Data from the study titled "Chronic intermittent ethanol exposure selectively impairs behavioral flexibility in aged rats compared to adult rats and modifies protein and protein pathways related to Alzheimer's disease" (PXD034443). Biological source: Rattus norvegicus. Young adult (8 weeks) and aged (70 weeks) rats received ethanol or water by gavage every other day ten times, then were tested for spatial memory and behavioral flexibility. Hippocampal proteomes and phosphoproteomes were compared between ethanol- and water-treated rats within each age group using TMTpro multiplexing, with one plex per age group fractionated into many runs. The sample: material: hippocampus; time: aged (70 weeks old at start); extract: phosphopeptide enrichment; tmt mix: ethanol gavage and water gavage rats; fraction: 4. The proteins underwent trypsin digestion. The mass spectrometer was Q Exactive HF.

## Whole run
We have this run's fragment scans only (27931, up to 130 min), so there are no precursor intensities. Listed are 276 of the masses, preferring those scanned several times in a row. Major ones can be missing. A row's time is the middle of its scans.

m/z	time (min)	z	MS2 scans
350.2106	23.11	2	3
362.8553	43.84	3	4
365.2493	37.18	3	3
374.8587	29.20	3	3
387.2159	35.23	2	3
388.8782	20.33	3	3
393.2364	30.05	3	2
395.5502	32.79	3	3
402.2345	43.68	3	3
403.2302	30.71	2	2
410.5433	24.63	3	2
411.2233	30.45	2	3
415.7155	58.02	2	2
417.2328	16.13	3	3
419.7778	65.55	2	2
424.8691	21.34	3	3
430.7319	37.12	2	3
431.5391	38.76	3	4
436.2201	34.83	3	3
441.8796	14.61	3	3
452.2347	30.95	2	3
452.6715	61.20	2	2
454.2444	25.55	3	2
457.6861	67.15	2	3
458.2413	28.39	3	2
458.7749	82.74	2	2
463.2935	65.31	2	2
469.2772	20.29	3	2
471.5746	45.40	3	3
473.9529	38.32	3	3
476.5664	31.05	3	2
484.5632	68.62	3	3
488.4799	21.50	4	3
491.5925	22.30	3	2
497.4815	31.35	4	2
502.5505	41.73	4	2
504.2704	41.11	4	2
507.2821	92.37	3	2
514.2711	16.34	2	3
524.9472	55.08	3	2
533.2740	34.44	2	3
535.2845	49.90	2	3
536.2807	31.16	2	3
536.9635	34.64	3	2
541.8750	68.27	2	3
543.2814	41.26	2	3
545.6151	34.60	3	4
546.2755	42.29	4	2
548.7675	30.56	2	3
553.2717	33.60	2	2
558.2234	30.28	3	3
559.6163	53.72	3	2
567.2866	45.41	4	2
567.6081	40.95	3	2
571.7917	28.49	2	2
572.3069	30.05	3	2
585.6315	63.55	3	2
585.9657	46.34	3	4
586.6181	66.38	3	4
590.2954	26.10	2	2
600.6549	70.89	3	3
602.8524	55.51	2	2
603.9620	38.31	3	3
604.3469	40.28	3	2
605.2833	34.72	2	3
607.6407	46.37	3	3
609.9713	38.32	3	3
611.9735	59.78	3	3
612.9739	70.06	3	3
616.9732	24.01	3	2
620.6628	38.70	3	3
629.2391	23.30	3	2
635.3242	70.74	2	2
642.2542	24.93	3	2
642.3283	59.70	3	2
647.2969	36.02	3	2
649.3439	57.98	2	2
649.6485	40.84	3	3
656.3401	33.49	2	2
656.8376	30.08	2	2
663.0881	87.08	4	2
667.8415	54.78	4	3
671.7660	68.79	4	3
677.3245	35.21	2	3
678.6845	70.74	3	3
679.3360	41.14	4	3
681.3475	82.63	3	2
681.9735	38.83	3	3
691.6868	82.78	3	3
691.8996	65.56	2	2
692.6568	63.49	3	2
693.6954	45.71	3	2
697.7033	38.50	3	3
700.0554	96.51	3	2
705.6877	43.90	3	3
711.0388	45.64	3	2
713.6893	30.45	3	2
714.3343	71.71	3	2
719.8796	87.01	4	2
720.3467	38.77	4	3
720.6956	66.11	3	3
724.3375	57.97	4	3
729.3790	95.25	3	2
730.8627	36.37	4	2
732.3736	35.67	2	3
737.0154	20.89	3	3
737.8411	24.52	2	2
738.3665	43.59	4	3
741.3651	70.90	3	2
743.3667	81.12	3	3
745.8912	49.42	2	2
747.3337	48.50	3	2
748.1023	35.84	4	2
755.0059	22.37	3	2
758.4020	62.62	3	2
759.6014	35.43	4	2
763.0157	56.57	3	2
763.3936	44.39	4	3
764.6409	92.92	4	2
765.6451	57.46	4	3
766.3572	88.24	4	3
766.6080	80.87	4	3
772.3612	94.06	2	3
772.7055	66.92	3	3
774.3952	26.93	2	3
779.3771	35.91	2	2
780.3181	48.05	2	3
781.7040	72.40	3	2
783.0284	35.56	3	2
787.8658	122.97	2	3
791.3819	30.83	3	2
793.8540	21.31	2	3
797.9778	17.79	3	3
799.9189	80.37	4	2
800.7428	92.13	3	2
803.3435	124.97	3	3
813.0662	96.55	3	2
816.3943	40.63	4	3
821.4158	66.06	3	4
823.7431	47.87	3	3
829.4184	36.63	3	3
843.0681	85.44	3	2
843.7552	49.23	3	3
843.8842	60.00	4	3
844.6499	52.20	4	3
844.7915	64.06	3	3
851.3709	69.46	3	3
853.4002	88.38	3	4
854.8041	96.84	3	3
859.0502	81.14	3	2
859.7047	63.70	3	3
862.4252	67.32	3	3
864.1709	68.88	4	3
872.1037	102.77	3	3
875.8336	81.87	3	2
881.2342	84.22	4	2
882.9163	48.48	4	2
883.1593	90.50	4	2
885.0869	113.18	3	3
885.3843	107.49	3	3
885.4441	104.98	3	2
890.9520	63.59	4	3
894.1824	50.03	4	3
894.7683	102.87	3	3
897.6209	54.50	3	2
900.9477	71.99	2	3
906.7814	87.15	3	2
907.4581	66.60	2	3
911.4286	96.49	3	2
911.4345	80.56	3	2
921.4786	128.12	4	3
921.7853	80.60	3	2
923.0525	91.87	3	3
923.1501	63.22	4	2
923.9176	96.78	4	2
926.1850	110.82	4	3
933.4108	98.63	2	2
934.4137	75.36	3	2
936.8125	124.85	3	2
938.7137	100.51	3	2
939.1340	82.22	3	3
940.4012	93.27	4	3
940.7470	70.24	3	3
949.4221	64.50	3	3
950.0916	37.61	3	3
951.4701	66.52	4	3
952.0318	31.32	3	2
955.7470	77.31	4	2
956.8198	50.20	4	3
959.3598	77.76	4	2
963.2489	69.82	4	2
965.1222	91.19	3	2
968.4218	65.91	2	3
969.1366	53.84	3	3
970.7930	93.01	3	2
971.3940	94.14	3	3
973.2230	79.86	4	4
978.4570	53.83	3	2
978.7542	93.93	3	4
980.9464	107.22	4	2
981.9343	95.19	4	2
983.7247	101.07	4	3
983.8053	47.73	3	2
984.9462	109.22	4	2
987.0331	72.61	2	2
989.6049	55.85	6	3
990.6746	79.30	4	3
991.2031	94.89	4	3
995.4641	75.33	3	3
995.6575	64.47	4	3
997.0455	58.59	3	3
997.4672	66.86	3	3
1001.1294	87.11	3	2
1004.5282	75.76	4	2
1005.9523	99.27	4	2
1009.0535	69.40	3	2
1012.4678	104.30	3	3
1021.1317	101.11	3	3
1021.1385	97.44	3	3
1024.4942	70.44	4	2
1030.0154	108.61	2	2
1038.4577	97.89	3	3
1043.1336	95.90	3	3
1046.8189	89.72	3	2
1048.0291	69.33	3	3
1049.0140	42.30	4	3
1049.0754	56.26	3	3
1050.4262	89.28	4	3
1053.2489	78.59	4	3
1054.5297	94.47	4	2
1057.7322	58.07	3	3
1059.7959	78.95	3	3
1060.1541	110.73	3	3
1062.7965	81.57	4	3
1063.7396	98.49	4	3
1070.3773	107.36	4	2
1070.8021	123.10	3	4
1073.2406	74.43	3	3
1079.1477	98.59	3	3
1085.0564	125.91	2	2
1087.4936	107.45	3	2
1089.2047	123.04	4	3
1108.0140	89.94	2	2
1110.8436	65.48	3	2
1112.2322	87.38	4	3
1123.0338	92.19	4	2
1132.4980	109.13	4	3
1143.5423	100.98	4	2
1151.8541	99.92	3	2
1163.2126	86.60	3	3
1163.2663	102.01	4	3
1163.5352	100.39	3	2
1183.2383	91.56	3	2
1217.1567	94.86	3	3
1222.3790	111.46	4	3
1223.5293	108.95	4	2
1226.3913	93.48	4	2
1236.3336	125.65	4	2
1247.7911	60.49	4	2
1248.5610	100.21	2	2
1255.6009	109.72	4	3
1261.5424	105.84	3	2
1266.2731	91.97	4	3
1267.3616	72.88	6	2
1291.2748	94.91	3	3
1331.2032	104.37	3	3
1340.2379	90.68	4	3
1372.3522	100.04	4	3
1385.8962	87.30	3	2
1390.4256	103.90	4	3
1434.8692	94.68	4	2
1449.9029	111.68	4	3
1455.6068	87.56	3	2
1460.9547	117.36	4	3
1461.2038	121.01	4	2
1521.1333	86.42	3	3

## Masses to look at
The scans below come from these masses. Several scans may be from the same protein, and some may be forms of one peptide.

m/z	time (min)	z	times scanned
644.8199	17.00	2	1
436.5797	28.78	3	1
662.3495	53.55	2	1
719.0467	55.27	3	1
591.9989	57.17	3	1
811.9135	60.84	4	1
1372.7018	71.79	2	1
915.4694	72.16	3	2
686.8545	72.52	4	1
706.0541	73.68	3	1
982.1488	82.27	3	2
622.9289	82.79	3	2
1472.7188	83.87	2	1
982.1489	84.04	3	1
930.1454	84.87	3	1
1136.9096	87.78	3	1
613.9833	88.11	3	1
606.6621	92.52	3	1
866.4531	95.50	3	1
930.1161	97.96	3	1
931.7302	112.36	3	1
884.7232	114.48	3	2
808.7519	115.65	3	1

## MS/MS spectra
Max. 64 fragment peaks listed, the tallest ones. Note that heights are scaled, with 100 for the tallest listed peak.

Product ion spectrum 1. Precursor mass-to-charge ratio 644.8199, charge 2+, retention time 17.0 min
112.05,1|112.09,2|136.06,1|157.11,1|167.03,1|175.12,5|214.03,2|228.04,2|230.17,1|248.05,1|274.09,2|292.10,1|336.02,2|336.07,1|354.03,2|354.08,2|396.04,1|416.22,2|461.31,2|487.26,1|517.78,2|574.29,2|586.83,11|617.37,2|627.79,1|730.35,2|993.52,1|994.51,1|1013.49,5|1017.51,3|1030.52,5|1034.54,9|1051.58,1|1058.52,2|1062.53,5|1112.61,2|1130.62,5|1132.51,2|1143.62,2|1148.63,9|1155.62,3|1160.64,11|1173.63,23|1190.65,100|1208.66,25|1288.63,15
Matches: {"[TMTpro]-RS[Phospho]SSAGPSR": 0.50, "[TMTpro]-RSS[Phospho]SAGPSR": 0.40}
Protein: Smoothelin (Smtn, A0A8I6A098)
Matched peaks (first sequence): 1288.63 prec, 175.12 y1, 574.29 y6, 461.31 b1, 416.22 y4, 617.37 b3-H3PO4, 730.35 y8-H3PO4, 112.09 Imm-R-NH3, 487.26 y5, 157.11 y1-H2O

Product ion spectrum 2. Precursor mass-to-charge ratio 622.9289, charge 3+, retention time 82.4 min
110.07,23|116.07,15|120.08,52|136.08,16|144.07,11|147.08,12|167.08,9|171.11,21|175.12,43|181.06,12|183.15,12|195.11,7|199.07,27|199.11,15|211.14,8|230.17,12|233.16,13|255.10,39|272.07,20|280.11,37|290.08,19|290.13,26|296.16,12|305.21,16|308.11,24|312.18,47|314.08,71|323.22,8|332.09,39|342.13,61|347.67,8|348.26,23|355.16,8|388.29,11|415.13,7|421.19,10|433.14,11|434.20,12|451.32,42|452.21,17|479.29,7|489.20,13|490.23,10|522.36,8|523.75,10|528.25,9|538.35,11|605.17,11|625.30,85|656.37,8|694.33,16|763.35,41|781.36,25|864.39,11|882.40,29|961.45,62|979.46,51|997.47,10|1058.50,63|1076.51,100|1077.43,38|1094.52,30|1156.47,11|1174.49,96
Matches: {"[Acetyl]-TEC[Carbamidomethyl]FLPPTSS[Phospho]PSEHR": 0.98}
Protein: RalA-binding protein 1 (Ralbp1, A0A9K3Y7X7)
Matched peaks: 1076.51 y10-H3PO4, 1174.49 y10, 625.30 y5, 120.08 Imm-F, 979.46 y9-H3PO4, 312.18 y2, 175.12 y1, 255.10 b2-H2O, 1077.43 y9, 280.11 int(C[Carbamidomethyl]F-CO), 882.40 y8-H3PO4, 781.36 y7-H3PO4, 308.11 int(C[Carbamidomethyl]F), 110.07 Imm-H, 171.11 int(PT-CO), 272.07 int(EC[Carbamidomethyl]-H2O), 290.08 int(EC[Carbamidomethyl]), 694.33 y6-H3PO4, 116.07 a1, 199.11 int(PT), 296.16 int(PPT), 183.15 int(LP-CO), 144.07 b1, 433.14 b3, 1156.47 y10-H2O, 421.19 int(C[Carbamidomethyl]FL), 490.23 y9-H3PO4^2, 528.25 y4, 347.67 y6-H3PO4^2, 211.14 int(LP), 195.11 int(PP), 415.13 b3-H2O

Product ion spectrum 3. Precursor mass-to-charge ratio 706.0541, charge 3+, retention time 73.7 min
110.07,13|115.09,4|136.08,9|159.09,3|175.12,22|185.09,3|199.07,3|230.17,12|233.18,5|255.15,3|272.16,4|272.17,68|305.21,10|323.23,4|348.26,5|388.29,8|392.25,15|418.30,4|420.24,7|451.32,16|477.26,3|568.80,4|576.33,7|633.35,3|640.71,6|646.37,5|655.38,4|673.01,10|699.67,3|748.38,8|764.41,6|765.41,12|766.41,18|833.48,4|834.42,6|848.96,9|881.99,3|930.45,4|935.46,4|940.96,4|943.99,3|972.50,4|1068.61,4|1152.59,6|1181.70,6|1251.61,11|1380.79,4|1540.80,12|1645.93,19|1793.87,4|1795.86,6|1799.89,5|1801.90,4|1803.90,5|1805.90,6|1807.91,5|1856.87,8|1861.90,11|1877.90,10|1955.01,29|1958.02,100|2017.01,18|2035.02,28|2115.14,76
Matches: {"[TMTpro]-DGVC[Carbamidomethyl]AQIEK[TMTpro]NFAR": 0.90}
Protein: CaM kinase-like vesicle-associated protein (Camkv, Q63092)
Matched peaks: 175.12 y1, 392.25 a1, 1540.80 y10, 305.21 cleaved tag, 848.96 y12^2, 576.33 b3, 420.24 b1, 1181.70 y7, 646.37 y8-H2O^2, 935.46 b6, 1380.79 y9, 1068.61 y6, 655.38 y8^2, 477.26 b2

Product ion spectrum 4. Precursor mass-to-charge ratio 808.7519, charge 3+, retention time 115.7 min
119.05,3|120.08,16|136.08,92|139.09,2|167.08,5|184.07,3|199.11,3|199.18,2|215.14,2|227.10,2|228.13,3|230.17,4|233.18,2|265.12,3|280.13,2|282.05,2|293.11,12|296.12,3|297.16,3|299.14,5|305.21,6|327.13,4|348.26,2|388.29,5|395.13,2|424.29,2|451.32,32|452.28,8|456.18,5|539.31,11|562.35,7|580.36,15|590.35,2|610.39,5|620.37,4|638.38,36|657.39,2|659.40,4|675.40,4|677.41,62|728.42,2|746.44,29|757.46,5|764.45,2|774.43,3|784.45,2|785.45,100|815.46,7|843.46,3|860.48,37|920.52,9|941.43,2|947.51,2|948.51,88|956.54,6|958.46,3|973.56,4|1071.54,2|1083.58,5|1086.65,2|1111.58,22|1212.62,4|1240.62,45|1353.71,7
Matches: {"[TMTpro]-FSVFYYEILNS[Phospho]PEK[TMTpro]": 0.99}
Protein: 14-3-3 protein zeta/delta (Ywhaz, P63102) (or a close relative)
Matched peaks: 785.45 b4, 136.08 Imm-Y, 948.51 b5, 677.41 y3, 1240.62 b7, 860.48 y5-H3PO4, 638.38 b3, 451.32 y1, 746.44 y4-H3PO4, 1111.58 b6, 120.08 Imm-F, 580.36 y2, 293.11 int(YE), 539.31 b2, 920.52 a5, 452.28 b1, 1353.71 b8, 562.35 y2-H2O, 305.21 cleaved tag, 299.14 int(YY-CO), 456.18 int(YYE), 1083.58 a6, 610.39 a3, 757.46 a4, 620.37 b3-H2O, 973.56 y6-H3PO4, 327.13 int(YY), 1212.62 prec^2, 659.40 y3-H2O, 265.12 int(YE-CO), 228.13 int(LN), 199.11 int(PE-CO), 958.46 y5, 282.05 int(NS[Phospho]), 1071.54 y6, 1086.65 y7-H3PO4, 424.29 a1, 941.43 y5-NH3, 227.10 int(PE), 395.13 int(LNS[Phospho])

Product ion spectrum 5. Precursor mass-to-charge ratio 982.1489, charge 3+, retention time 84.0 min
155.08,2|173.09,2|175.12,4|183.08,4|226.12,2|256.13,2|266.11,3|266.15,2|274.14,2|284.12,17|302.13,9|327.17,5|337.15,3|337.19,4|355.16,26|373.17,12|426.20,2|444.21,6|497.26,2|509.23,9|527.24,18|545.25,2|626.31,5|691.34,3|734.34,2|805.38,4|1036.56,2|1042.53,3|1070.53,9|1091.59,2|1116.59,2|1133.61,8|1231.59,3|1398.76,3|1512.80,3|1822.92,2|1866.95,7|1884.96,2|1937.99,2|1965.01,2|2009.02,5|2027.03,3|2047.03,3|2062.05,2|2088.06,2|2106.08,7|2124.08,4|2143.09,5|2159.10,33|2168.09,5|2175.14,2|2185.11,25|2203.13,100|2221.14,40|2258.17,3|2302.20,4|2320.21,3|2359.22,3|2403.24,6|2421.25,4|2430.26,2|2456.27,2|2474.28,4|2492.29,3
Matches: {"[Acetyl]-SATAATVPPAAPAGEGGPPAPPPNLTS[Phospho]NRR": 0.60, "[Acetyl]-SATAATVPPAAPAGEGGPPAPPPNLT[Phospho]SNRR": 0.30}
Protein: Vesicle-associated membrane protein 2 (Vamp2, P63045)
Matched peaks (first sequence): 2203.13 y23-H3PO4, 355.16 b4-H2O, 527.24 b6-H2O, 284.12 b3-H2O, 373.17 b4, 302.13 b3, 1133.61 y10-H3PO4, 2106.08 y22-H3PO4, 1866.95 y19-H3PO4, 2403.24 y25-H3PO4, 444.21 b5, 626.31 b7-H2O, 2009.02 y21-H3PO4, 337.19 int(PPAA), 2474.28 y26-H3PO4, 2302.20 y24-H3PO4, 183.08 b2-H2O, 175.12 y1, 1231.59 y10, 1512.80 y15-H3PO4, 691.34 y12-H2O^2, 1398.76 y13-H3PO4, 155.08 int(GP), 426.20 b5-H2O, 226.12 int(PAG), 545.25 b6, 266.15 int(PPA), 274.14 a3, 173.09 a2, 1937.99 y20-H3PO4, 1036.56 y9-H3PO4

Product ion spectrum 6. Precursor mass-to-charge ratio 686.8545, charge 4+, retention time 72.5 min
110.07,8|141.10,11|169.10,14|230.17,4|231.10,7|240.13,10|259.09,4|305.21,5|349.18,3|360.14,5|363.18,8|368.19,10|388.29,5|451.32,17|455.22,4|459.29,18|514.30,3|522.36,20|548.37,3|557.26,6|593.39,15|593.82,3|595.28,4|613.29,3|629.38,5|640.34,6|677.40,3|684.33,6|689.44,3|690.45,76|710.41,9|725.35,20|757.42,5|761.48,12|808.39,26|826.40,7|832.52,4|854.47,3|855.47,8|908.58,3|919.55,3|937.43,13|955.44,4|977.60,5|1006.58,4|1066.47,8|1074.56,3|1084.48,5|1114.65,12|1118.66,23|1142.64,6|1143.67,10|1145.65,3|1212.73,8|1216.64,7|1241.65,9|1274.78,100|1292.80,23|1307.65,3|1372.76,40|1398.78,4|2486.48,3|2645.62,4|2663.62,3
Matches: {"[TMTpro]-AT[Phospho]PATEESTVPAAQSSAAPAAK[TMTpro]": 0.99}
Protein: CaM kinase-like vesicle-associated protein (Camkv, Q63092)
Matched peaks: 690.45 y4, 808.39 b5-H2O, 725.35 b4, 522.36 y2, 459.29 b2-H3PO4, 451.32 y1, 593.39 y3, 937.43 b6-H2O, 761.48 y5, 240.13 int(PAA), 368.19 int(PAAQ), 1066.47 b7-H2O, 826.40 b5, 557.26 b2, 305.21 cleaved tag, 1084.48 b7, 360.14 int(TEE), 1006.58 y8, 455.22 int(PAAQS), 955.44 b6, 832.52 y6, 919.55 y7

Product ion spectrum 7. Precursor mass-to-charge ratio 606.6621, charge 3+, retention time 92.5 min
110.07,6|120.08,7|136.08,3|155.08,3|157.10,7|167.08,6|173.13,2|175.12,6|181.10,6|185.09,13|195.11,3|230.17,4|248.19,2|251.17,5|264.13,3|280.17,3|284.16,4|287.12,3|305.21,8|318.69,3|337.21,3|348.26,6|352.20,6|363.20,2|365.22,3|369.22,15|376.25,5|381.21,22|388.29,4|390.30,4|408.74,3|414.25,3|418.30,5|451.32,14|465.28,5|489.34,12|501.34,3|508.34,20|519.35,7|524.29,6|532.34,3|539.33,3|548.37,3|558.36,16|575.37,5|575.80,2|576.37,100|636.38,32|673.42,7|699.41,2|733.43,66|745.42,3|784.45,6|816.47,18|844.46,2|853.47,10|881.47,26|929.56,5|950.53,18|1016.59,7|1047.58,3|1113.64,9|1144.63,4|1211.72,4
Matches: {"[TMTpro]-LTGPPPS[Phospho]FEGK[TMTpro]": 0.99}
Protein: Uracil nucleotide/cysteinyl leukotriene receptor (Gpr17, Q09QM4)
Matched peaks: 576.37 b3, 508.34 y2, 950.53 y6-H3PO4, 558.36 b3-H2O, 451.32 y1, 853.47 y5-H3PO4, 305.21 cleaved tag, 120.08 Imm-F, 519.35 b2, 673.42 b4, 784.45 y4, 524.29 y7-H3PO4^2, 418.30 b1, 1144.63 y8-H3PO4, 390.30 a1, 548.37 a3, 1047.58 y7-H3PO4, 501.34 b2-H2O

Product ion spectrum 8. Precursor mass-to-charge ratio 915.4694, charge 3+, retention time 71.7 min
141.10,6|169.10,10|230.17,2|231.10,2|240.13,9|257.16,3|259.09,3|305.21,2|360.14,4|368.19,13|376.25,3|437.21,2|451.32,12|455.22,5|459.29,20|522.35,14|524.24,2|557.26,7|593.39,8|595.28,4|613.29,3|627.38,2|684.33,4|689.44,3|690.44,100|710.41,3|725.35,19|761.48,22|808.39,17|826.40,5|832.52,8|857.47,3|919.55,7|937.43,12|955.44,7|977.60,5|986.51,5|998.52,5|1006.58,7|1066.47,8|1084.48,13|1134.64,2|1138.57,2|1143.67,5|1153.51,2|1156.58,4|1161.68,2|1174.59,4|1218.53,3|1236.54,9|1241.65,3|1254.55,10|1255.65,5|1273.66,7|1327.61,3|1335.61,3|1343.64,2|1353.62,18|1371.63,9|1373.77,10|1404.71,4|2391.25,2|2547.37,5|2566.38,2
Same neutral mass as scan 6, in a different charge state. The peaks in common include scan 6's y1, y2, y3, y4, y5, y6, y7 and y8.
Matches: {"[TMTpro]-AT[Phospho]PATEESTVPAAQSSAAPAAK[TMTpro]": 0.99}
Protein: CaM kinase-like vesicle-associated protein (Camkv, Q63092)
Matched peaks: 690.44 y4, 761.48 y5, 459.29 b2-H3PO4, 725.35 b4, 1353.62 b10-H2O, 808.39 b5-H2O, 522.35 y2, 368.19 int(PAAQ), 1084.48 b7, 451.32 y1, 937.43 b6-H2O, 1254.55 b9-H2O, 1373.77 y12, 169.10 int(PA), 1371.63 b10, 240.13 int(PAA), 1066.47 b7-H2O, 832.52 y6, 593.39 y3, 1006.58 y8, 955.44 b6, 557.26 b2, 919.55 y7, 1273.66 b10-H3PO4, 141.10 int(PA-CO), 455.22 int(PAAQS), 986.51 b7-H3PO4, 826.40 b5, 360.14 int(TEE), 1174.59 b9-H3PO4, 376.25 b1, 857.47 b6-H3PO4, 259.09 int(EE), 231.10 int(TE), 1134.64 y9, 1153.51 b8-H2O, 627.38 b4-H3PO4, 1343.64 a10, 305.21 cleaved tag

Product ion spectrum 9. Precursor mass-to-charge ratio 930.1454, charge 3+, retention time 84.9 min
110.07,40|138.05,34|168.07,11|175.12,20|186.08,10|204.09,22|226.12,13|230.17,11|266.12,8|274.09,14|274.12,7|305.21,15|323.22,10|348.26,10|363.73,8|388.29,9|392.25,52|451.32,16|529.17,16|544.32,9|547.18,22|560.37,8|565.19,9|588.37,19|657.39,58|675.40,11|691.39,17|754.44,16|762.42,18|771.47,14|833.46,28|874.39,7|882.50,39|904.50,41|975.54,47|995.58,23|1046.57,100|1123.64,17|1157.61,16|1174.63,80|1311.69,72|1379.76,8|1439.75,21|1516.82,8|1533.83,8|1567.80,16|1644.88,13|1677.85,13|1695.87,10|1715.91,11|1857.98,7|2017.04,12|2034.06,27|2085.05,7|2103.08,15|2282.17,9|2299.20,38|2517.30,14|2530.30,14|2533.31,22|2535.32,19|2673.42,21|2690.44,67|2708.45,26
Matches: {"[TMTpro]-SPVS[Phospho]PQLQQQHQAAAAAFLQQR": 0.99}
Protein: Cytoplasmic polyadenylation element binding protein 2 (Cpeb2, A0ABK0LST5)
Matched peaks: 1046.57 y10, 1174.63 y11, 1311.69 y12, 657.39 b4-H3PO4, 392.25 b1, 975.54 y9, 904.50 y8, 110.07 Imm-H, 882.50 b6-H3PO4, 2299.20 y21-H3PO4, 833.46 y7, 2034.06 y18, 995.58 b7-H3PO4, 1439.75 y13, 175.12 y1, 588.37 b3, 762.42 y6, 691.39 y5, 1123.64 b8-H3PO4, 1567.80 y14, 1157.61 y11-NH3, 754.44 b5-H3PO4, 2103.08 y19-H3PO4, 305.21 cleaved tag, 226.12 int(PQ), 1644.88 b12-H3PO4, 2017.04 y18-NH3, 1715.91 b13-H3PO4, 1695.87 y15, 544.32 y4, 1379.76 b10-H3PO4, 560.37 a3, 1516.82 b11-H3PO4, 266.12 int(QH), 1857.98 b15-H3PO4

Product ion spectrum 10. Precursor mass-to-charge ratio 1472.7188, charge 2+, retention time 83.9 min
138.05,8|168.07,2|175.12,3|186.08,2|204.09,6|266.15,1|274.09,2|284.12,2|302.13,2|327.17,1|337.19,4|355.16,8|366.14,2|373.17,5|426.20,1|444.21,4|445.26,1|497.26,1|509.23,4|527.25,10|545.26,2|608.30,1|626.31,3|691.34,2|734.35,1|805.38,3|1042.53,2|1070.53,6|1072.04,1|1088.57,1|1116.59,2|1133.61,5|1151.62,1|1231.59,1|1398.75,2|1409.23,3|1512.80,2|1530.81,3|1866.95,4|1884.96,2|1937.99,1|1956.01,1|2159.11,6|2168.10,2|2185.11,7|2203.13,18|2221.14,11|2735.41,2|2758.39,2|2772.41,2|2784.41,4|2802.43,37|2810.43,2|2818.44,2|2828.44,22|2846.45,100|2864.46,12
Matches: {"[Acetyl]-SATAATVPPAAPAGEGGPPAPPPNLTS[Phospho]NRR": 0.60, "[Acetyl]-SATAATVPPAAPAGEGGPPAPPPNLT[Phospho]SNRR": 0.30}
Protein: Vesicle-associated membrane protein 2 (Vamp2, P63045)
Matched peaks (first sequence): 2203.13 y23-H3PO4, 527.25 b6-H2O, 355.16 b4-H2O, 373.17 b4, 1133.61 y10-H3PO4, 444.21 b5, 1866.95 y19-H3PO4, 337.19 int(PPAA), 626.31 b7-H2O, 175.12 y1, 302.13 b3, 1512.80 y15-H3PO4, 284.12 b3-H2O, 545.26 b6, 1398.75 y13-H3PO4, 426.20 b5-H2O, 1231.59 y10, 1937.99 y20-H3PO4, 266.15 int(PPA), 445.26 y3

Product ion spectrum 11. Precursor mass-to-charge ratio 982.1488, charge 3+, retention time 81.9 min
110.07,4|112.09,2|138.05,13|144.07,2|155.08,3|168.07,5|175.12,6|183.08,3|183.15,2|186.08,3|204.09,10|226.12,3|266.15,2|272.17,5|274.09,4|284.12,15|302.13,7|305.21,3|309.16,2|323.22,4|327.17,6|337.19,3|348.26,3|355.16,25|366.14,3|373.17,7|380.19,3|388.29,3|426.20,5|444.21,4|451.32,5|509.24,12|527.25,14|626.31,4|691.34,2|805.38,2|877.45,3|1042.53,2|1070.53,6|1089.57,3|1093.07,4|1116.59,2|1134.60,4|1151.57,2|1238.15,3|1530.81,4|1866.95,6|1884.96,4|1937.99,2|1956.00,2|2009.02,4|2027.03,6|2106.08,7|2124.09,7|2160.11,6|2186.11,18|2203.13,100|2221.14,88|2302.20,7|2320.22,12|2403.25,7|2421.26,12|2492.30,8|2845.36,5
Matches: {"[Acetyl]-SATAAT[Phospho]VPPAAPAGEGGPPAPPPNLTSNRR": 0.85, "something else": 0.15}
Protein: Vesicle-associated membrane protein 2 (Vamp2, P63045)
Matched peaks: 2203.13 y23-H2O, 2221.14 y23, 355.16 b4-H2O, 284.12 b3-H2O, 527.25 b6-H3PO4, 2320.22 y24, 2124.09 y22, 2106.08 y22-H2O, 2403.25 y25-H3PO4, 302.13 b3, 2302.20 y24-H2O, 373.17 b4, 1866.95 y19-H2O, 175.12 y1, 2027.03 y21, 426.20 b5-H2O, 626.31 b7-H3PO4, 444.21 b5, 2009.02 y21-H2O, 1884.96 y19, 1134.60 y10-NH3, 1530.81 y15, 155.08 int(GP), 183.08 b2-H2O, 226.12 int(PAG), 337.19 int(PPAA), 266.15 int(PPA), 1956.00 y20, 112.09 Imm-R-NH3, 1937.99 y20-H2O, 309.16 int(PPN)

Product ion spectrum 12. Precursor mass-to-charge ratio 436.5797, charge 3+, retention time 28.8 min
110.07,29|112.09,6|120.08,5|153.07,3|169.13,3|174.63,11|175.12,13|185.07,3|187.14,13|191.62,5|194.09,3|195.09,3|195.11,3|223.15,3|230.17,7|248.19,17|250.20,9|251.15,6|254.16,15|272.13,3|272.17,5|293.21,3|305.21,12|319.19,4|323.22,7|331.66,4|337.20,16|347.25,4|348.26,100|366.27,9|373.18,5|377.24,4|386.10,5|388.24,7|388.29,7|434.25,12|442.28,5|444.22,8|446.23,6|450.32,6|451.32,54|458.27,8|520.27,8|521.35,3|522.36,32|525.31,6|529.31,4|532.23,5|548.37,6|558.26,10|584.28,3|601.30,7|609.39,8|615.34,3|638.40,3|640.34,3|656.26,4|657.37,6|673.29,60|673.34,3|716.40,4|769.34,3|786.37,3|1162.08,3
Matches: {"RDTANDLAK[TMTpro]": 0.99}
Protein: Potassium channel tetramerization domain containing 16 (Kctd16, A0ABK0M5I7)
Matched peaks: 673.29 b6, 451.32 y1, 522.36 y2, 305.21 cleaved tag, 558.26 b5, 444.22 b4, 112.09 Imm-R-NH3, 373.18 b3, 656.26 b6-NH3, 786.37 b7, 272.13 b2

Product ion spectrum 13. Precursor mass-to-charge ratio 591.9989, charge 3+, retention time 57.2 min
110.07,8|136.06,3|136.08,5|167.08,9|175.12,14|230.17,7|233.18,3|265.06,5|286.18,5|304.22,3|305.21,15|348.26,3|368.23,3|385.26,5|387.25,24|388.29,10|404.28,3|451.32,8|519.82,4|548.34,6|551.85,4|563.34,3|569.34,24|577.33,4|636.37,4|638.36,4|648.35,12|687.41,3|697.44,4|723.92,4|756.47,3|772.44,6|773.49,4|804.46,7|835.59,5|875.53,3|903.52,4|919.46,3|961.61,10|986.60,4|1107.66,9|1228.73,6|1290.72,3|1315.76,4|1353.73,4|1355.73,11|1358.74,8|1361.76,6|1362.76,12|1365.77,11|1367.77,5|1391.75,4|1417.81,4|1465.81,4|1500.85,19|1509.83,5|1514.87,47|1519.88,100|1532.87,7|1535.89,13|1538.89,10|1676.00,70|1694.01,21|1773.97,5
Matches: {"[TMTpro]-SANLGGVPS[Phospho]K[TMTpro]R": 0.85, "something else": 0.15}
Protein: Thioredoxin reductase-like selenoprotein T (Selenot, Q1H5H1)
Matched peaks: 387.25 y4-H3PO4^2, 305.21 cleaved tag, 175.12 y1, 804.46 b6, 986.60 y7-H3PO4, 903.52 b7, 773.49 y4-H3PO4, 577.33 b3, 304.22 y2^2, 875.53 a7

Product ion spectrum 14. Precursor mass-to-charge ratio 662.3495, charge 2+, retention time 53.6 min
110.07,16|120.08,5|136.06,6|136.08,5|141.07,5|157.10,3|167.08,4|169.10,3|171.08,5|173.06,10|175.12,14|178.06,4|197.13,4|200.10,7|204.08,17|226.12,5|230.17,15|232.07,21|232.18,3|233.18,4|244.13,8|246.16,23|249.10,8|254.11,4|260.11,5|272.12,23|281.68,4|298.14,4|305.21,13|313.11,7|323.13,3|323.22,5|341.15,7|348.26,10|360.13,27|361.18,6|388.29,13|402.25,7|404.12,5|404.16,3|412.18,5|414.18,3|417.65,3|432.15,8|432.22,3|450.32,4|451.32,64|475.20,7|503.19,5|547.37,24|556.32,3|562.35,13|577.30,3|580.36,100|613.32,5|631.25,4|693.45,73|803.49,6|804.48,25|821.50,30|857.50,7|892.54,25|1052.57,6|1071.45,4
Matches: {"DGVC[Carbamidomethyl]AQIEK[TMTpro]": 0.99}
Protein: CaM kinase-like vesicle-associated protein (Camkv, Q63092)
Matched peaks: 580.36 y2, 693.45 y3, 451.32 y1, 821.50 y4, 360.13 int(C[Carbamidomethyl]AQ), 892.54 y5, 804.48 y4-NH3, 272.12 b3, 232.07 int(C[Carbamidomethyl]A), 204.08 int(C[Carbamidomethyl]A-CO), 562.35 y2-H2O, 305.21 cleaved tag, 173.06 b2, 244.13 a3, 432.15 b4, 200.10 int(AQ), 475.20 a5, 402.25 y4-H2O^2, 1052.57 y6, 803.49 y4-H2O, 503.19 b5, 260.11 int(VC[Carbamidomethyl]), 631.25 b6, 254.11 b3-H2O, 157.10 int(GV), 404.16 a4

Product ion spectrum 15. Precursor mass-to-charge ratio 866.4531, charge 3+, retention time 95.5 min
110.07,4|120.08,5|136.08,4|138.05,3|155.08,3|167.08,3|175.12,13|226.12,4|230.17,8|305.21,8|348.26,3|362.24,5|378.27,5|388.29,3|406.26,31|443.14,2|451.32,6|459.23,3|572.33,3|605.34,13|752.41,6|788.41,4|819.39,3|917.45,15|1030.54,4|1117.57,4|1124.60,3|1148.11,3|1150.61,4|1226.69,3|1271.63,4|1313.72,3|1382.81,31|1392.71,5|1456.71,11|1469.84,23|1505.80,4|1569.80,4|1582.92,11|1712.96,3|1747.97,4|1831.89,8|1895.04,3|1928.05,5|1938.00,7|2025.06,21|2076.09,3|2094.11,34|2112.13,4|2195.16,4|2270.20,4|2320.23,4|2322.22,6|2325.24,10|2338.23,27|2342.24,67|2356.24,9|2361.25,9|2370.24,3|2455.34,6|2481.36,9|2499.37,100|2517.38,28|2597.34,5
Matches: {"[TMTpro]-TPS[Phospho]SEEISPTK[TMTpro]FPGLYR": 0.80, "[TMTpro]-TPSS[Phospho]EEISPTK[TMTpro]FPGLYR": 0.20}
Protein: RalA-binding protein 1 (Ralbp1, A0A9K3Y7X7)
Matched peaks (first sequence): 2094.11 y16-H3PO4, 1382.81 y9, 406.26 b1, 1469.84 y10, 917.45 b6-H3PO4, 605.34 y5, 175.12 y1, 1582.92 y11, 2325.24 b16-H3PO4, 305.21 cleaved tag, 752.41 y6, 378.27 a1, 1928.05 y14, 120.08 Imm-F, 2597.34 prec, 136.08 Imm-Y, 788.41 b5-H3PO4, 1030.54 b7-H3PO4, 1747.97 b11-H3PO4, 1117.57 b8-H3PO4, 1895.04 b12-H3PO4, 572.33 b3-H3PO4

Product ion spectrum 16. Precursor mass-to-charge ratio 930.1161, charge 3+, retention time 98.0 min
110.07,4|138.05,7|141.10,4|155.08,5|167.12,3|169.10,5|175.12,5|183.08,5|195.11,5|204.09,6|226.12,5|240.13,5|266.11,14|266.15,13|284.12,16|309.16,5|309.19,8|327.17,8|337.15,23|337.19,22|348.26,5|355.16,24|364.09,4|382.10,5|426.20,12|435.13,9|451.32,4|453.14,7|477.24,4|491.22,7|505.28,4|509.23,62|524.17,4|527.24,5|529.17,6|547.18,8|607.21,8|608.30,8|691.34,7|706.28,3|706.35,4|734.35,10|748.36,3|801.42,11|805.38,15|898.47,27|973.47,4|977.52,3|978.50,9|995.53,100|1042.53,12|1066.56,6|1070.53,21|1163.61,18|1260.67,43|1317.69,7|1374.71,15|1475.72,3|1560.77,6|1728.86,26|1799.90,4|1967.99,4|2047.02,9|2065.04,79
Against scan 11, the neutral mass is about 156.10 Da lighter. Shared peaks include that scan's y1. Shifted by that mass: that scan's y15 to 1374.71 (y14 here), y19 to 1728.86 (y18 here), y20 to 1799.90 (y19 here), y22 to 1967.99 (y21 here), y23 to 2065.04 (y22 here).
Matches: {"[Acetyl]-S[Phospho]ATAATVPPAAPAGEGGPPAPPPNLTSNR": 0.90, "[Acetyl]-SAT[Phospho]AATVPPAAPAGEGGPPAPPPNLTSNR": 0.05}
Protein: Vesicle-associated membrane protein 2 (Vamp2, P63045)
Matched peaks (first sequence): 995.53 y9, 2065.04 y22, 1260.67 y12, 898.47 y8, 1728.86 y18, 355.16 b4-H3PO4, 337.19 int(PPAA), 1163.61 y11, 284.12 b3-H3PO4, 1374.71 y14, 266.15 int(PPA), 426.20 b5-H3PO4, 801.42 y7, 435.13 b4-H2O, 978.50 y9-NH3, 2047.02 y22-H2O, 607.21 b6-H2O, 453.14 b4, 1317.69 y13, 1066.56 y10, 1560.77 y16, 183.08 b2-H3PO4, 169.10 int(PA), 240.13 int(PAA), 527.24 b6-H3PO4, 382.10 b3, 195.11 int(PP), 175.12 y1, 226.12 int(PAG), 155.08 int(GP), 309.16 int(PPN), 1799.90 y19, 1967.99 y21, 505.28 int(PPAAPA), 477.24 y4, 364.09 b3-H2O, 524.17 b5, 141.10 int(PA-CO), 706.28 b7-H2O, 977.52 y9-H2O, 167.12 int(PP-CO)

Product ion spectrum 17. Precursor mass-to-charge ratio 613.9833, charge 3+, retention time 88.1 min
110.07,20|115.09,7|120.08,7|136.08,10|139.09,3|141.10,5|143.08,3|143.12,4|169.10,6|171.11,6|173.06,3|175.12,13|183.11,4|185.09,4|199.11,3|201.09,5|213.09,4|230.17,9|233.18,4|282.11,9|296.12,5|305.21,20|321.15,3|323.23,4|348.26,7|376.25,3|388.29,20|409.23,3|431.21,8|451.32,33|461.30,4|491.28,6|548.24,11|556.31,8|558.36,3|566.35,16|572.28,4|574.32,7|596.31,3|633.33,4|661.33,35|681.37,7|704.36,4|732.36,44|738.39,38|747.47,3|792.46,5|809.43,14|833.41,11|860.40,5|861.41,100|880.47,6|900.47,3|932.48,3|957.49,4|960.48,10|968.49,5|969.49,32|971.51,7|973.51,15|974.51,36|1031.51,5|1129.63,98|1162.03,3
Matches: {"[TMTpro]-Y[Phospho]LAEVAAGDDK[TMTpro]": 0.99}
Protein: 14-3-3 protein zeta/delta (Ywhaz, P63102)
Matched peaks: 861.41 b4, 732.36 b3, 738.39 y4, 661.33 b2, 451.32 y1, 305.21 cleaved tag, 566.35 y2, 809.43 y5, 833.41 a4, 548.24 b1, 960.48 b5, 136.08 Imm-Y, 115.09 int(AA-CO), 681.37 y3, 880.47 y6, 171.11 int(VA), 201.09 int(AE), 1031.51 b6, 143.12 int(VA-CO), 633.33 a2, 704.36 a3, 173.06 int(GD), 143.08 int(AA), 932.48 a5

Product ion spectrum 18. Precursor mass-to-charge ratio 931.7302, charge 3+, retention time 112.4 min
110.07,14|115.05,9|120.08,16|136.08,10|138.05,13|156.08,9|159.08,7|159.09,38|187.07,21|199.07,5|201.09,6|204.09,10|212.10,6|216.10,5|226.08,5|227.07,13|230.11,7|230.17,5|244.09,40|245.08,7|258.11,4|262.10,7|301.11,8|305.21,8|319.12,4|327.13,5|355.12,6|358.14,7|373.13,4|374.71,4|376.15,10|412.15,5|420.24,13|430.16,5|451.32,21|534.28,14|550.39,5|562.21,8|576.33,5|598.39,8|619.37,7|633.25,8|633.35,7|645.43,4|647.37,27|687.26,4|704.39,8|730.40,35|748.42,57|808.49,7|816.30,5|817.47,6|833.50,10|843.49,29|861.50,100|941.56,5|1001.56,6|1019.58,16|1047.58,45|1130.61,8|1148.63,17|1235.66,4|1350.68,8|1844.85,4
Matches: {"[TMTpro]-DNLTLWTSDT[Phospho]QGDEAEAGEGGEN": 0.98}
Protein: 14-3-3 protein zeta/delta (Ywhaz, P63102)
Matched peaks: 861.50 b5, 748.42 b4, 1047.58 b6, 244.09 y2-H2O, 159.09 Imm-W, 730.40 b4-H2O, 843.49 b5-H2O, 647.37 b3, 187.07 int(GE), 1148.63 b7, 1019.58 a6, 534.28 b2, 420.24 b1, 833.50 a5, 376.15 y4, 115.05 y1-H2O, 633.25 y7, 301.11 y3-H2O, 562.21 y6, 1350.68 b9, 305.21 cleaved tag, 1130.61 b7-H2O, 619.37 a3, 262.10 y2, 159.08 int(GE-CO), 245.08 y2-NH3, 358.14 y4-H2O, 201.09 int(EA), 430.16 int(QGDE), 816.30 y9-NH3, 373.13 int(GDEA), 1235.66 b8, 258.11 int(EAG), 319.12 y3

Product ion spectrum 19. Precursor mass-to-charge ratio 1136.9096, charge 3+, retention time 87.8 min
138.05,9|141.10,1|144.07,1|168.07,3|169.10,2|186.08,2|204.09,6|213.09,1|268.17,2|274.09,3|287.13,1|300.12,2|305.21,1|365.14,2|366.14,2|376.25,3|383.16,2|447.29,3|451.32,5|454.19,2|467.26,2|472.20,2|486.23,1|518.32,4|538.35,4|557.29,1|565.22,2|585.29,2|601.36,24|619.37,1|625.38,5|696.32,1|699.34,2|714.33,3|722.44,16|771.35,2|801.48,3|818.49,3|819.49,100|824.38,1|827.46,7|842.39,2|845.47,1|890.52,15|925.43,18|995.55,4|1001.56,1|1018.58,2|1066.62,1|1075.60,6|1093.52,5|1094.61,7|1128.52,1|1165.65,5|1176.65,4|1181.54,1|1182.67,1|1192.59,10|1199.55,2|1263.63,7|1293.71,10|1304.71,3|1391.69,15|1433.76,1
Matches: {"[TMTpro]-AAAT[Phospho]PEPAVAQPDSTALEGATGQAPPSSK[TMTpro]": 0.99}
Protein: CaM kinase-like vesicle-associated protein (Camkv, Q63092)
Matched peaks: 819.49 y5, 601.36 b4-H3PO4, 925.43 b6, 722.44 y4, 1391.69 b11, 890.52 y6, 1293.71 b11-H3PO4, 1192.59 b9, 827.46 b6-H3PO4, 1094.61 b9-H3PO4, 1263.63 b10, 1075.60 y8, 625.38 y3, 1093.52 b8, 1165.65 b10-H3PO4, 451.32 y1, 518.32 b3, 538.35 y2, 995.55 b8-H3PO4, 1176.65 y9, 1304.71 y11, 376.25 b1, 447.29 b2, 801.48 y5-H2O, 467.26 int(PAVAQ), 585.29 int(PDSTAL), 699.34 b4, 169.10 int(PA), 300.12 int(PDS), 472.20 int(PDSTA), 268.17 int(PAV), 1018.58 y7, 141.10 int(PA-CO), 305.21 cleaved tag, 213.09 int(PD), 287.13 int(TGQ), 1433.76 y12, 1001.56 y7-NH3

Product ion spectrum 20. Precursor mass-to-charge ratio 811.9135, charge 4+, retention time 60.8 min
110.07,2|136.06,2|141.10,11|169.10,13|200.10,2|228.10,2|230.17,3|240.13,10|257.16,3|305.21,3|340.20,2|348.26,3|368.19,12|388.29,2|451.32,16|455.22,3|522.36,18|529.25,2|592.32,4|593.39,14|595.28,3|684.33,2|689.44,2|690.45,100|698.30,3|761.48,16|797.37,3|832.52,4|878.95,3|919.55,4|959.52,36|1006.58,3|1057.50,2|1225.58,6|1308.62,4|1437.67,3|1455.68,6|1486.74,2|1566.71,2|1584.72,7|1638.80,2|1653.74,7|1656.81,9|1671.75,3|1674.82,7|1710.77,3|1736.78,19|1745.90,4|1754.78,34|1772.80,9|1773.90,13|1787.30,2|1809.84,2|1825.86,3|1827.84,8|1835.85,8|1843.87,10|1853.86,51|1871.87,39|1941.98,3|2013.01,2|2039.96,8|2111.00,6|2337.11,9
Against scan 6, the neutral mass is about 500.24 Da heavier. Shared peaks include that scan's y1, y2, y3, y4, y5, y6, y7 and y8. Moved by the same mass: scan 6's b2 to 1057.50 (b7 here), b4 to 1225.58 (b9 here), b6 to 1455.68 (b11 here), b7 to 1584.72 (b12 here).
Matches: {"[TMTpro]-ATDGRAT[Phospho]PATEESTVPAAQSSAAPAAK[TMTpro]": 0.98}
Protein: CaM kinase-like vesicle-associated protein (Camkv, Q63092)
Matched peaks: 690.45 y4, 1853.86 b15-H2O, 1871.87 b15, 959.52 b7-H3PO4, 1754.78 b14-H2O, 522.36 y2, 451.32 y1, 761.48 y5, 593.39 y3, 169.10 int(PA), 1773.90 b15-H3PO4, 368.19 int(PAAQ), 141.10 int(PA-CO), 1843.87 a15, 240.13 int(PAA), 1772.80 b14, 2039.96 b17, 1653.74 b13-H2O, 1674.82 b14-H3PO4, 1584.72 b12, 1225.58 b9, 2111.00 b18, 1455.68 b11, 1308.62 b10-H2O, 592.32 b3, 832.52 y6, 919.55 y7, 1006.58 y8, 1671.75 b13, 1941.98 b17-H3PO4, 348.26 a1, 1437.67 b11-H2O, 305.21 cleaved tag, 455.22 int(PAAQS), 1057.50 b7, 1566.71 b12-H2O, 200.10 int(AQ), 2013.01 b18-H3PO4, 1486.74 b12-H3PO4, 529.25 b7^2

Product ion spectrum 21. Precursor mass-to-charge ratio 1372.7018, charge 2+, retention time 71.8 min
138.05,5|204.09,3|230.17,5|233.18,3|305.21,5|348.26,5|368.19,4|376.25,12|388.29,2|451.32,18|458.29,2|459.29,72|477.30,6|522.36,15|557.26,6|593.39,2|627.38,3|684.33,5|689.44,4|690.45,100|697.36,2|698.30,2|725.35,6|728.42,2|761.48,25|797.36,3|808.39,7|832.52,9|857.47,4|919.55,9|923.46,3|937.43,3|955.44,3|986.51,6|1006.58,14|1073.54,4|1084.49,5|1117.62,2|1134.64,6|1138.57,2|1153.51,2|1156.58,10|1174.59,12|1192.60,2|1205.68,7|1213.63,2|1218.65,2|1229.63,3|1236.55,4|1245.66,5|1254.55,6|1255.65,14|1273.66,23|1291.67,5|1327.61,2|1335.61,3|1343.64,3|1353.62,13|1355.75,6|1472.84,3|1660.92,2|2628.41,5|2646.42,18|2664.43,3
The same neutral mass as scan 6, in a different charge state. Shared peaks include that scan's y1, y2, y3, y4, y5, y6, y7 and y8.
Matches: {"[TMTpro]-AT[Phospho]PATEESTVPAAQSSAAPAAK[TMTpro]": 0.99}
Protein: CaM kinase-like vesicle-associated protein (Camkv, Q63092)
Matched peaks: 690.45 y4, 459.29 b2-H3PO4, 761.48 y5, 1273.66 b10-H3PO4, 451.32 y1, 522.36 y2, 1006.58 y8, 1353.62 b10-H2O, 376.25 b1, 1174.59 b9-H3PO4, 919.55 y7, 832.52 y6, 808.39 b5-H2O, 1205.68 y10, 725.35 b4, 986.51 b7-H3PO4, 1254.55 b9-H2O, 1134.64 y9, 1355.75 y12-H2O, 557.26 b2, 305.21 cleaved tag, 1084.49 b7, 348.26 a1, 857.47 b6-H3PO4, 1073.54 b8-H3PO4, 368.19 int(PAAQ), 627.38 b4-H3PO4, 1472.84 y13, 955.44 b6, 937.43 b6-H2O, 728.42 b5-H3PO4, 1117.62 y9-NH3, 1660.92 y15, 593.39 y3, 1153.51 b8-H2O, 697.36 a4

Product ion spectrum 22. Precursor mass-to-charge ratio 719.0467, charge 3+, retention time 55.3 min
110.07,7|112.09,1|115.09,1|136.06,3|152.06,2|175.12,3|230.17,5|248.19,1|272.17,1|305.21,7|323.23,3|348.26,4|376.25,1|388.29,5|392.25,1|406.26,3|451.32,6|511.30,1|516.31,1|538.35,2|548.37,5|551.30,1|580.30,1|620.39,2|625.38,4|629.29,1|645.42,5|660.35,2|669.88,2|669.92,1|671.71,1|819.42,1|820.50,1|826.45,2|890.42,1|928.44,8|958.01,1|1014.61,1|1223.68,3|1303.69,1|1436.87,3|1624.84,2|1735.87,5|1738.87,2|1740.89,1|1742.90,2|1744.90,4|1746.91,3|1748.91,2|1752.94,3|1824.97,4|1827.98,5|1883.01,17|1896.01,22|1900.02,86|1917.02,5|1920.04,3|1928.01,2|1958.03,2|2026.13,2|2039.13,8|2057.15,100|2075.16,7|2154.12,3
Matches: {"[TMTpro]-TLTSGSRES[Phospho]NISSK[TMTpro]": 0.35, "[TMTpro]-TLTS[Phospho]GSRESNISSK[TMTpro]": 0.30, "[TMTpro]-TLTSGS[Phospho]RESNISSK[TMTpro]": 0.25}
Protein: Potassium channel tetramerization domain containing 16 (Kctd16, A0ABK0M5I7)
Matched peaks (first sequence): 305.21 cleaved tag, 451.32 y1, 625.38 y3, 406.26 b1, 538.35 y2, 620.39 b3, 826.45 y13-H3PO4^2, 660.35 b10-H3PO4^2, 112.09 Imm-R-NH3

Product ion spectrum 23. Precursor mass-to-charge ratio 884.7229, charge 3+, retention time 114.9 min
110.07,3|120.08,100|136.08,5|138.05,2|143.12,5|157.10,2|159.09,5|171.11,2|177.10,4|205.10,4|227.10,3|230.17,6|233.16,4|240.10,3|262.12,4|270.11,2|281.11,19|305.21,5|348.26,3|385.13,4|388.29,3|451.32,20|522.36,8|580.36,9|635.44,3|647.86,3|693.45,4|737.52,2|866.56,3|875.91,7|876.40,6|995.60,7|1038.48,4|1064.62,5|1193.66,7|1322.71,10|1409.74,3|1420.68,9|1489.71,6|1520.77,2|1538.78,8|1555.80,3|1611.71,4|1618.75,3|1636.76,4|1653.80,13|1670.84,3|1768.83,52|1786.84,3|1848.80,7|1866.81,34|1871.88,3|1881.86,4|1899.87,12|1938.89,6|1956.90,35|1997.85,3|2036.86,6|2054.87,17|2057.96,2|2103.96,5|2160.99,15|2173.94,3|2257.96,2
Matches: {"[TMTpro]-K[TMTpro]EES[Phospho]EESEDDMGFGLFD": 0.90}
Matched peaks: 120.08 Imm-F, 1768.83 b10-H3PO4, 1956.90 b12-H3PO4, 1866.81 b10, 281.11 y2, 2054.87 b12, 2160.99 b14-H3PO4, 1653.80 b9-H3PO4, 1899.87 b11-H3PO4, 1322.71 b6-H3PO4, 1420.68 b6, 1538.78 b8-H3PO4, 995.60 b3, 1848.80 b10-H2O, 1193.66 b5-H3PO4, 1489.71 b7-H2O, 876.40 b9^2, 2036.86 b12-H2O, 305.21 cleaved tag, 143.12 int(GL-CO), 1064.62 b4-H3PO4, 2103.96 b13-H3PO4, 262.12 int(GFG), 177.10 int(GF-CO), 205.10 int(GF), 1636.76 b8, 1997.85 b11, 1618.75 b8-H2O, 866.56 b2, 1409.74 b7-H3PO4, 737.52 b1, 171.11 int(GL)

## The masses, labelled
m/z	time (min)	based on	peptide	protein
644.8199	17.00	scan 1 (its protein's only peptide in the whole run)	[TMTpro]-RS[Phospho]SSAGPSR (site uncertain)	Smtn (rests on one peptide)
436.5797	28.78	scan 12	RDTANDLAK[TMTpro]	Kctd16
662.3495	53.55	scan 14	DGVC[Carbamidomethyl]AQIEK[TMTpro]	Camkv
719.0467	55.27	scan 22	[TMTpro]-TLTSGSRES[Phospho]NISSK[TMTpro] (site uncertain)	Kctd16
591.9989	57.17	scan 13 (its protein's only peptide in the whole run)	[TMTpro]-SANLGGVPS[Phospho]K[TMTpro]R	Selenot (rests on one peptide)
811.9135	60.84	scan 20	[TMTpro]-ATDGRAT[Phospho]PATEESTVPAAQSSAAPAAK[TMTpro]	Camkv
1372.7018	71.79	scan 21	[TMTpro]-AT[Phospho]PATEESTVPAAQSSAAPAAK[TMTpro]	Camkv
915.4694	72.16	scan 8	[TMTpro]-AT[Phospho]PATEESTVPAAQSSAAPAAK[TMTpro]	Camkv
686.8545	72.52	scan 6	[TMTpro]-AT[Phospho]PATEESTVPAAQSSAAPAAK[TMTpro]	Camkv
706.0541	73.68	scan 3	[TMTpro]-DGVC[Carbamidomethyl]AQIEK[TMTpro]NFAR	Camkv
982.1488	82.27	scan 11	[Acetyl]-SATAAT[Phospho]VPPAAPAGEGGPPAPPPNLTSNRR	Vamp2
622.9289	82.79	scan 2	[Acetyl]-TEC[Carbamidomethyl]FLPPTSS[Phospho]PSEHR	Ralbp1
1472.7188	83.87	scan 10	[Acetyl]-SATAATVPPAAPAGEGGPPAPPPNLTS[Phospho]NRR (site uncertain)	Vamp2
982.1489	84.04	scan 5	[Acetyl]-SATAATVPPAAPAGEGGPPAPPPNLTS[Phospho]NRR (site uncertain)	Vamp2
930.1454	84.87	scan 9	[TMTpro]-SPVS[Phospho]PQLQQQHQAAAAAFLQQR	Cpeb2
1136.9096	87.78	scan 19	[TMTpro]-AAAT[Phospho]PEPAVAQPDSTALEGATGQAPPSSK[TMTpro]	Camkv
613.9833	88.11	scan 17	[TMTpro]-Y[Phospho]LAEVAAGDDK[TMTpro]	Ywhaz
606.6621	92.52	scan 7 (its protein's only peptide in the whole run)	[TMTpro]-LTGPPPS[Phospho]FEGK[TMTpro]	Gpr17 (rests on one peptide)
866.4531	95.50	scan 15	[TMTpro]-TPS[Phospho]SEEISPTK[TMTpro]FPGLYR (site uncertain)	Ralbp1
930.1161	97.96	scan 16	[Acetyl]-S[Phospho]ATAATVPPAAPAGEGGPPAPPPNLTSNR (site uncertain)	Vamp2
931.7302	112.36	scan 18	[TMTpro]-DNLTLWTSDT[Phospho]QGDEAEAGEGGEN	Ywhaz
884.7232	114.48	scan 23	[TMTpro]-K[TMTpro]EES[Phospho]EESEDDMGFGLFD	-
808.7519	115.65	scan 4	[TMTpro]-FSVFYYEILNS[Phospho]PEK[TMTpro]	Ywhaz (or a close relative)

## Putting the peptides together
- Scans 2 and 15: 2 peptides of RalA-binding protein 1 (Ralbp1, A0A9K3Y7X7). These scans cover residues 2-16 and 27-43 of its 647 residues.
- Scans 3, 6, 8, 14, 19, 20 and 21: 5 peptides of CaM kinase-like vesicle-associated protein (Camkv, Q63092). These scans cover residues 298-310 and 432-487 of its 504 residues.
- Scans 4, 17 and 18: 3 peptides of 14-3-3 protein zeta/delta (Ywhaz, P63102). These scans cover residues 128-138, 174-187 and 223-245 of its 245 residues. 1 of the peptides could also come from a close relative.
- Scans 5, 10, 11 and 16: 2 peptides of Vesicle-associated membrane protein 2 (Vamp2, P63045). These scans cover residues 2-31 of its 116 residues.
- Scans 12 and 22: 2 peptides of Potassium channel tetramerization domain containing 16 (Kctd16, A0ABK0M5I7). These scans cover residues 59-67 and 367-380 of its 427 residues.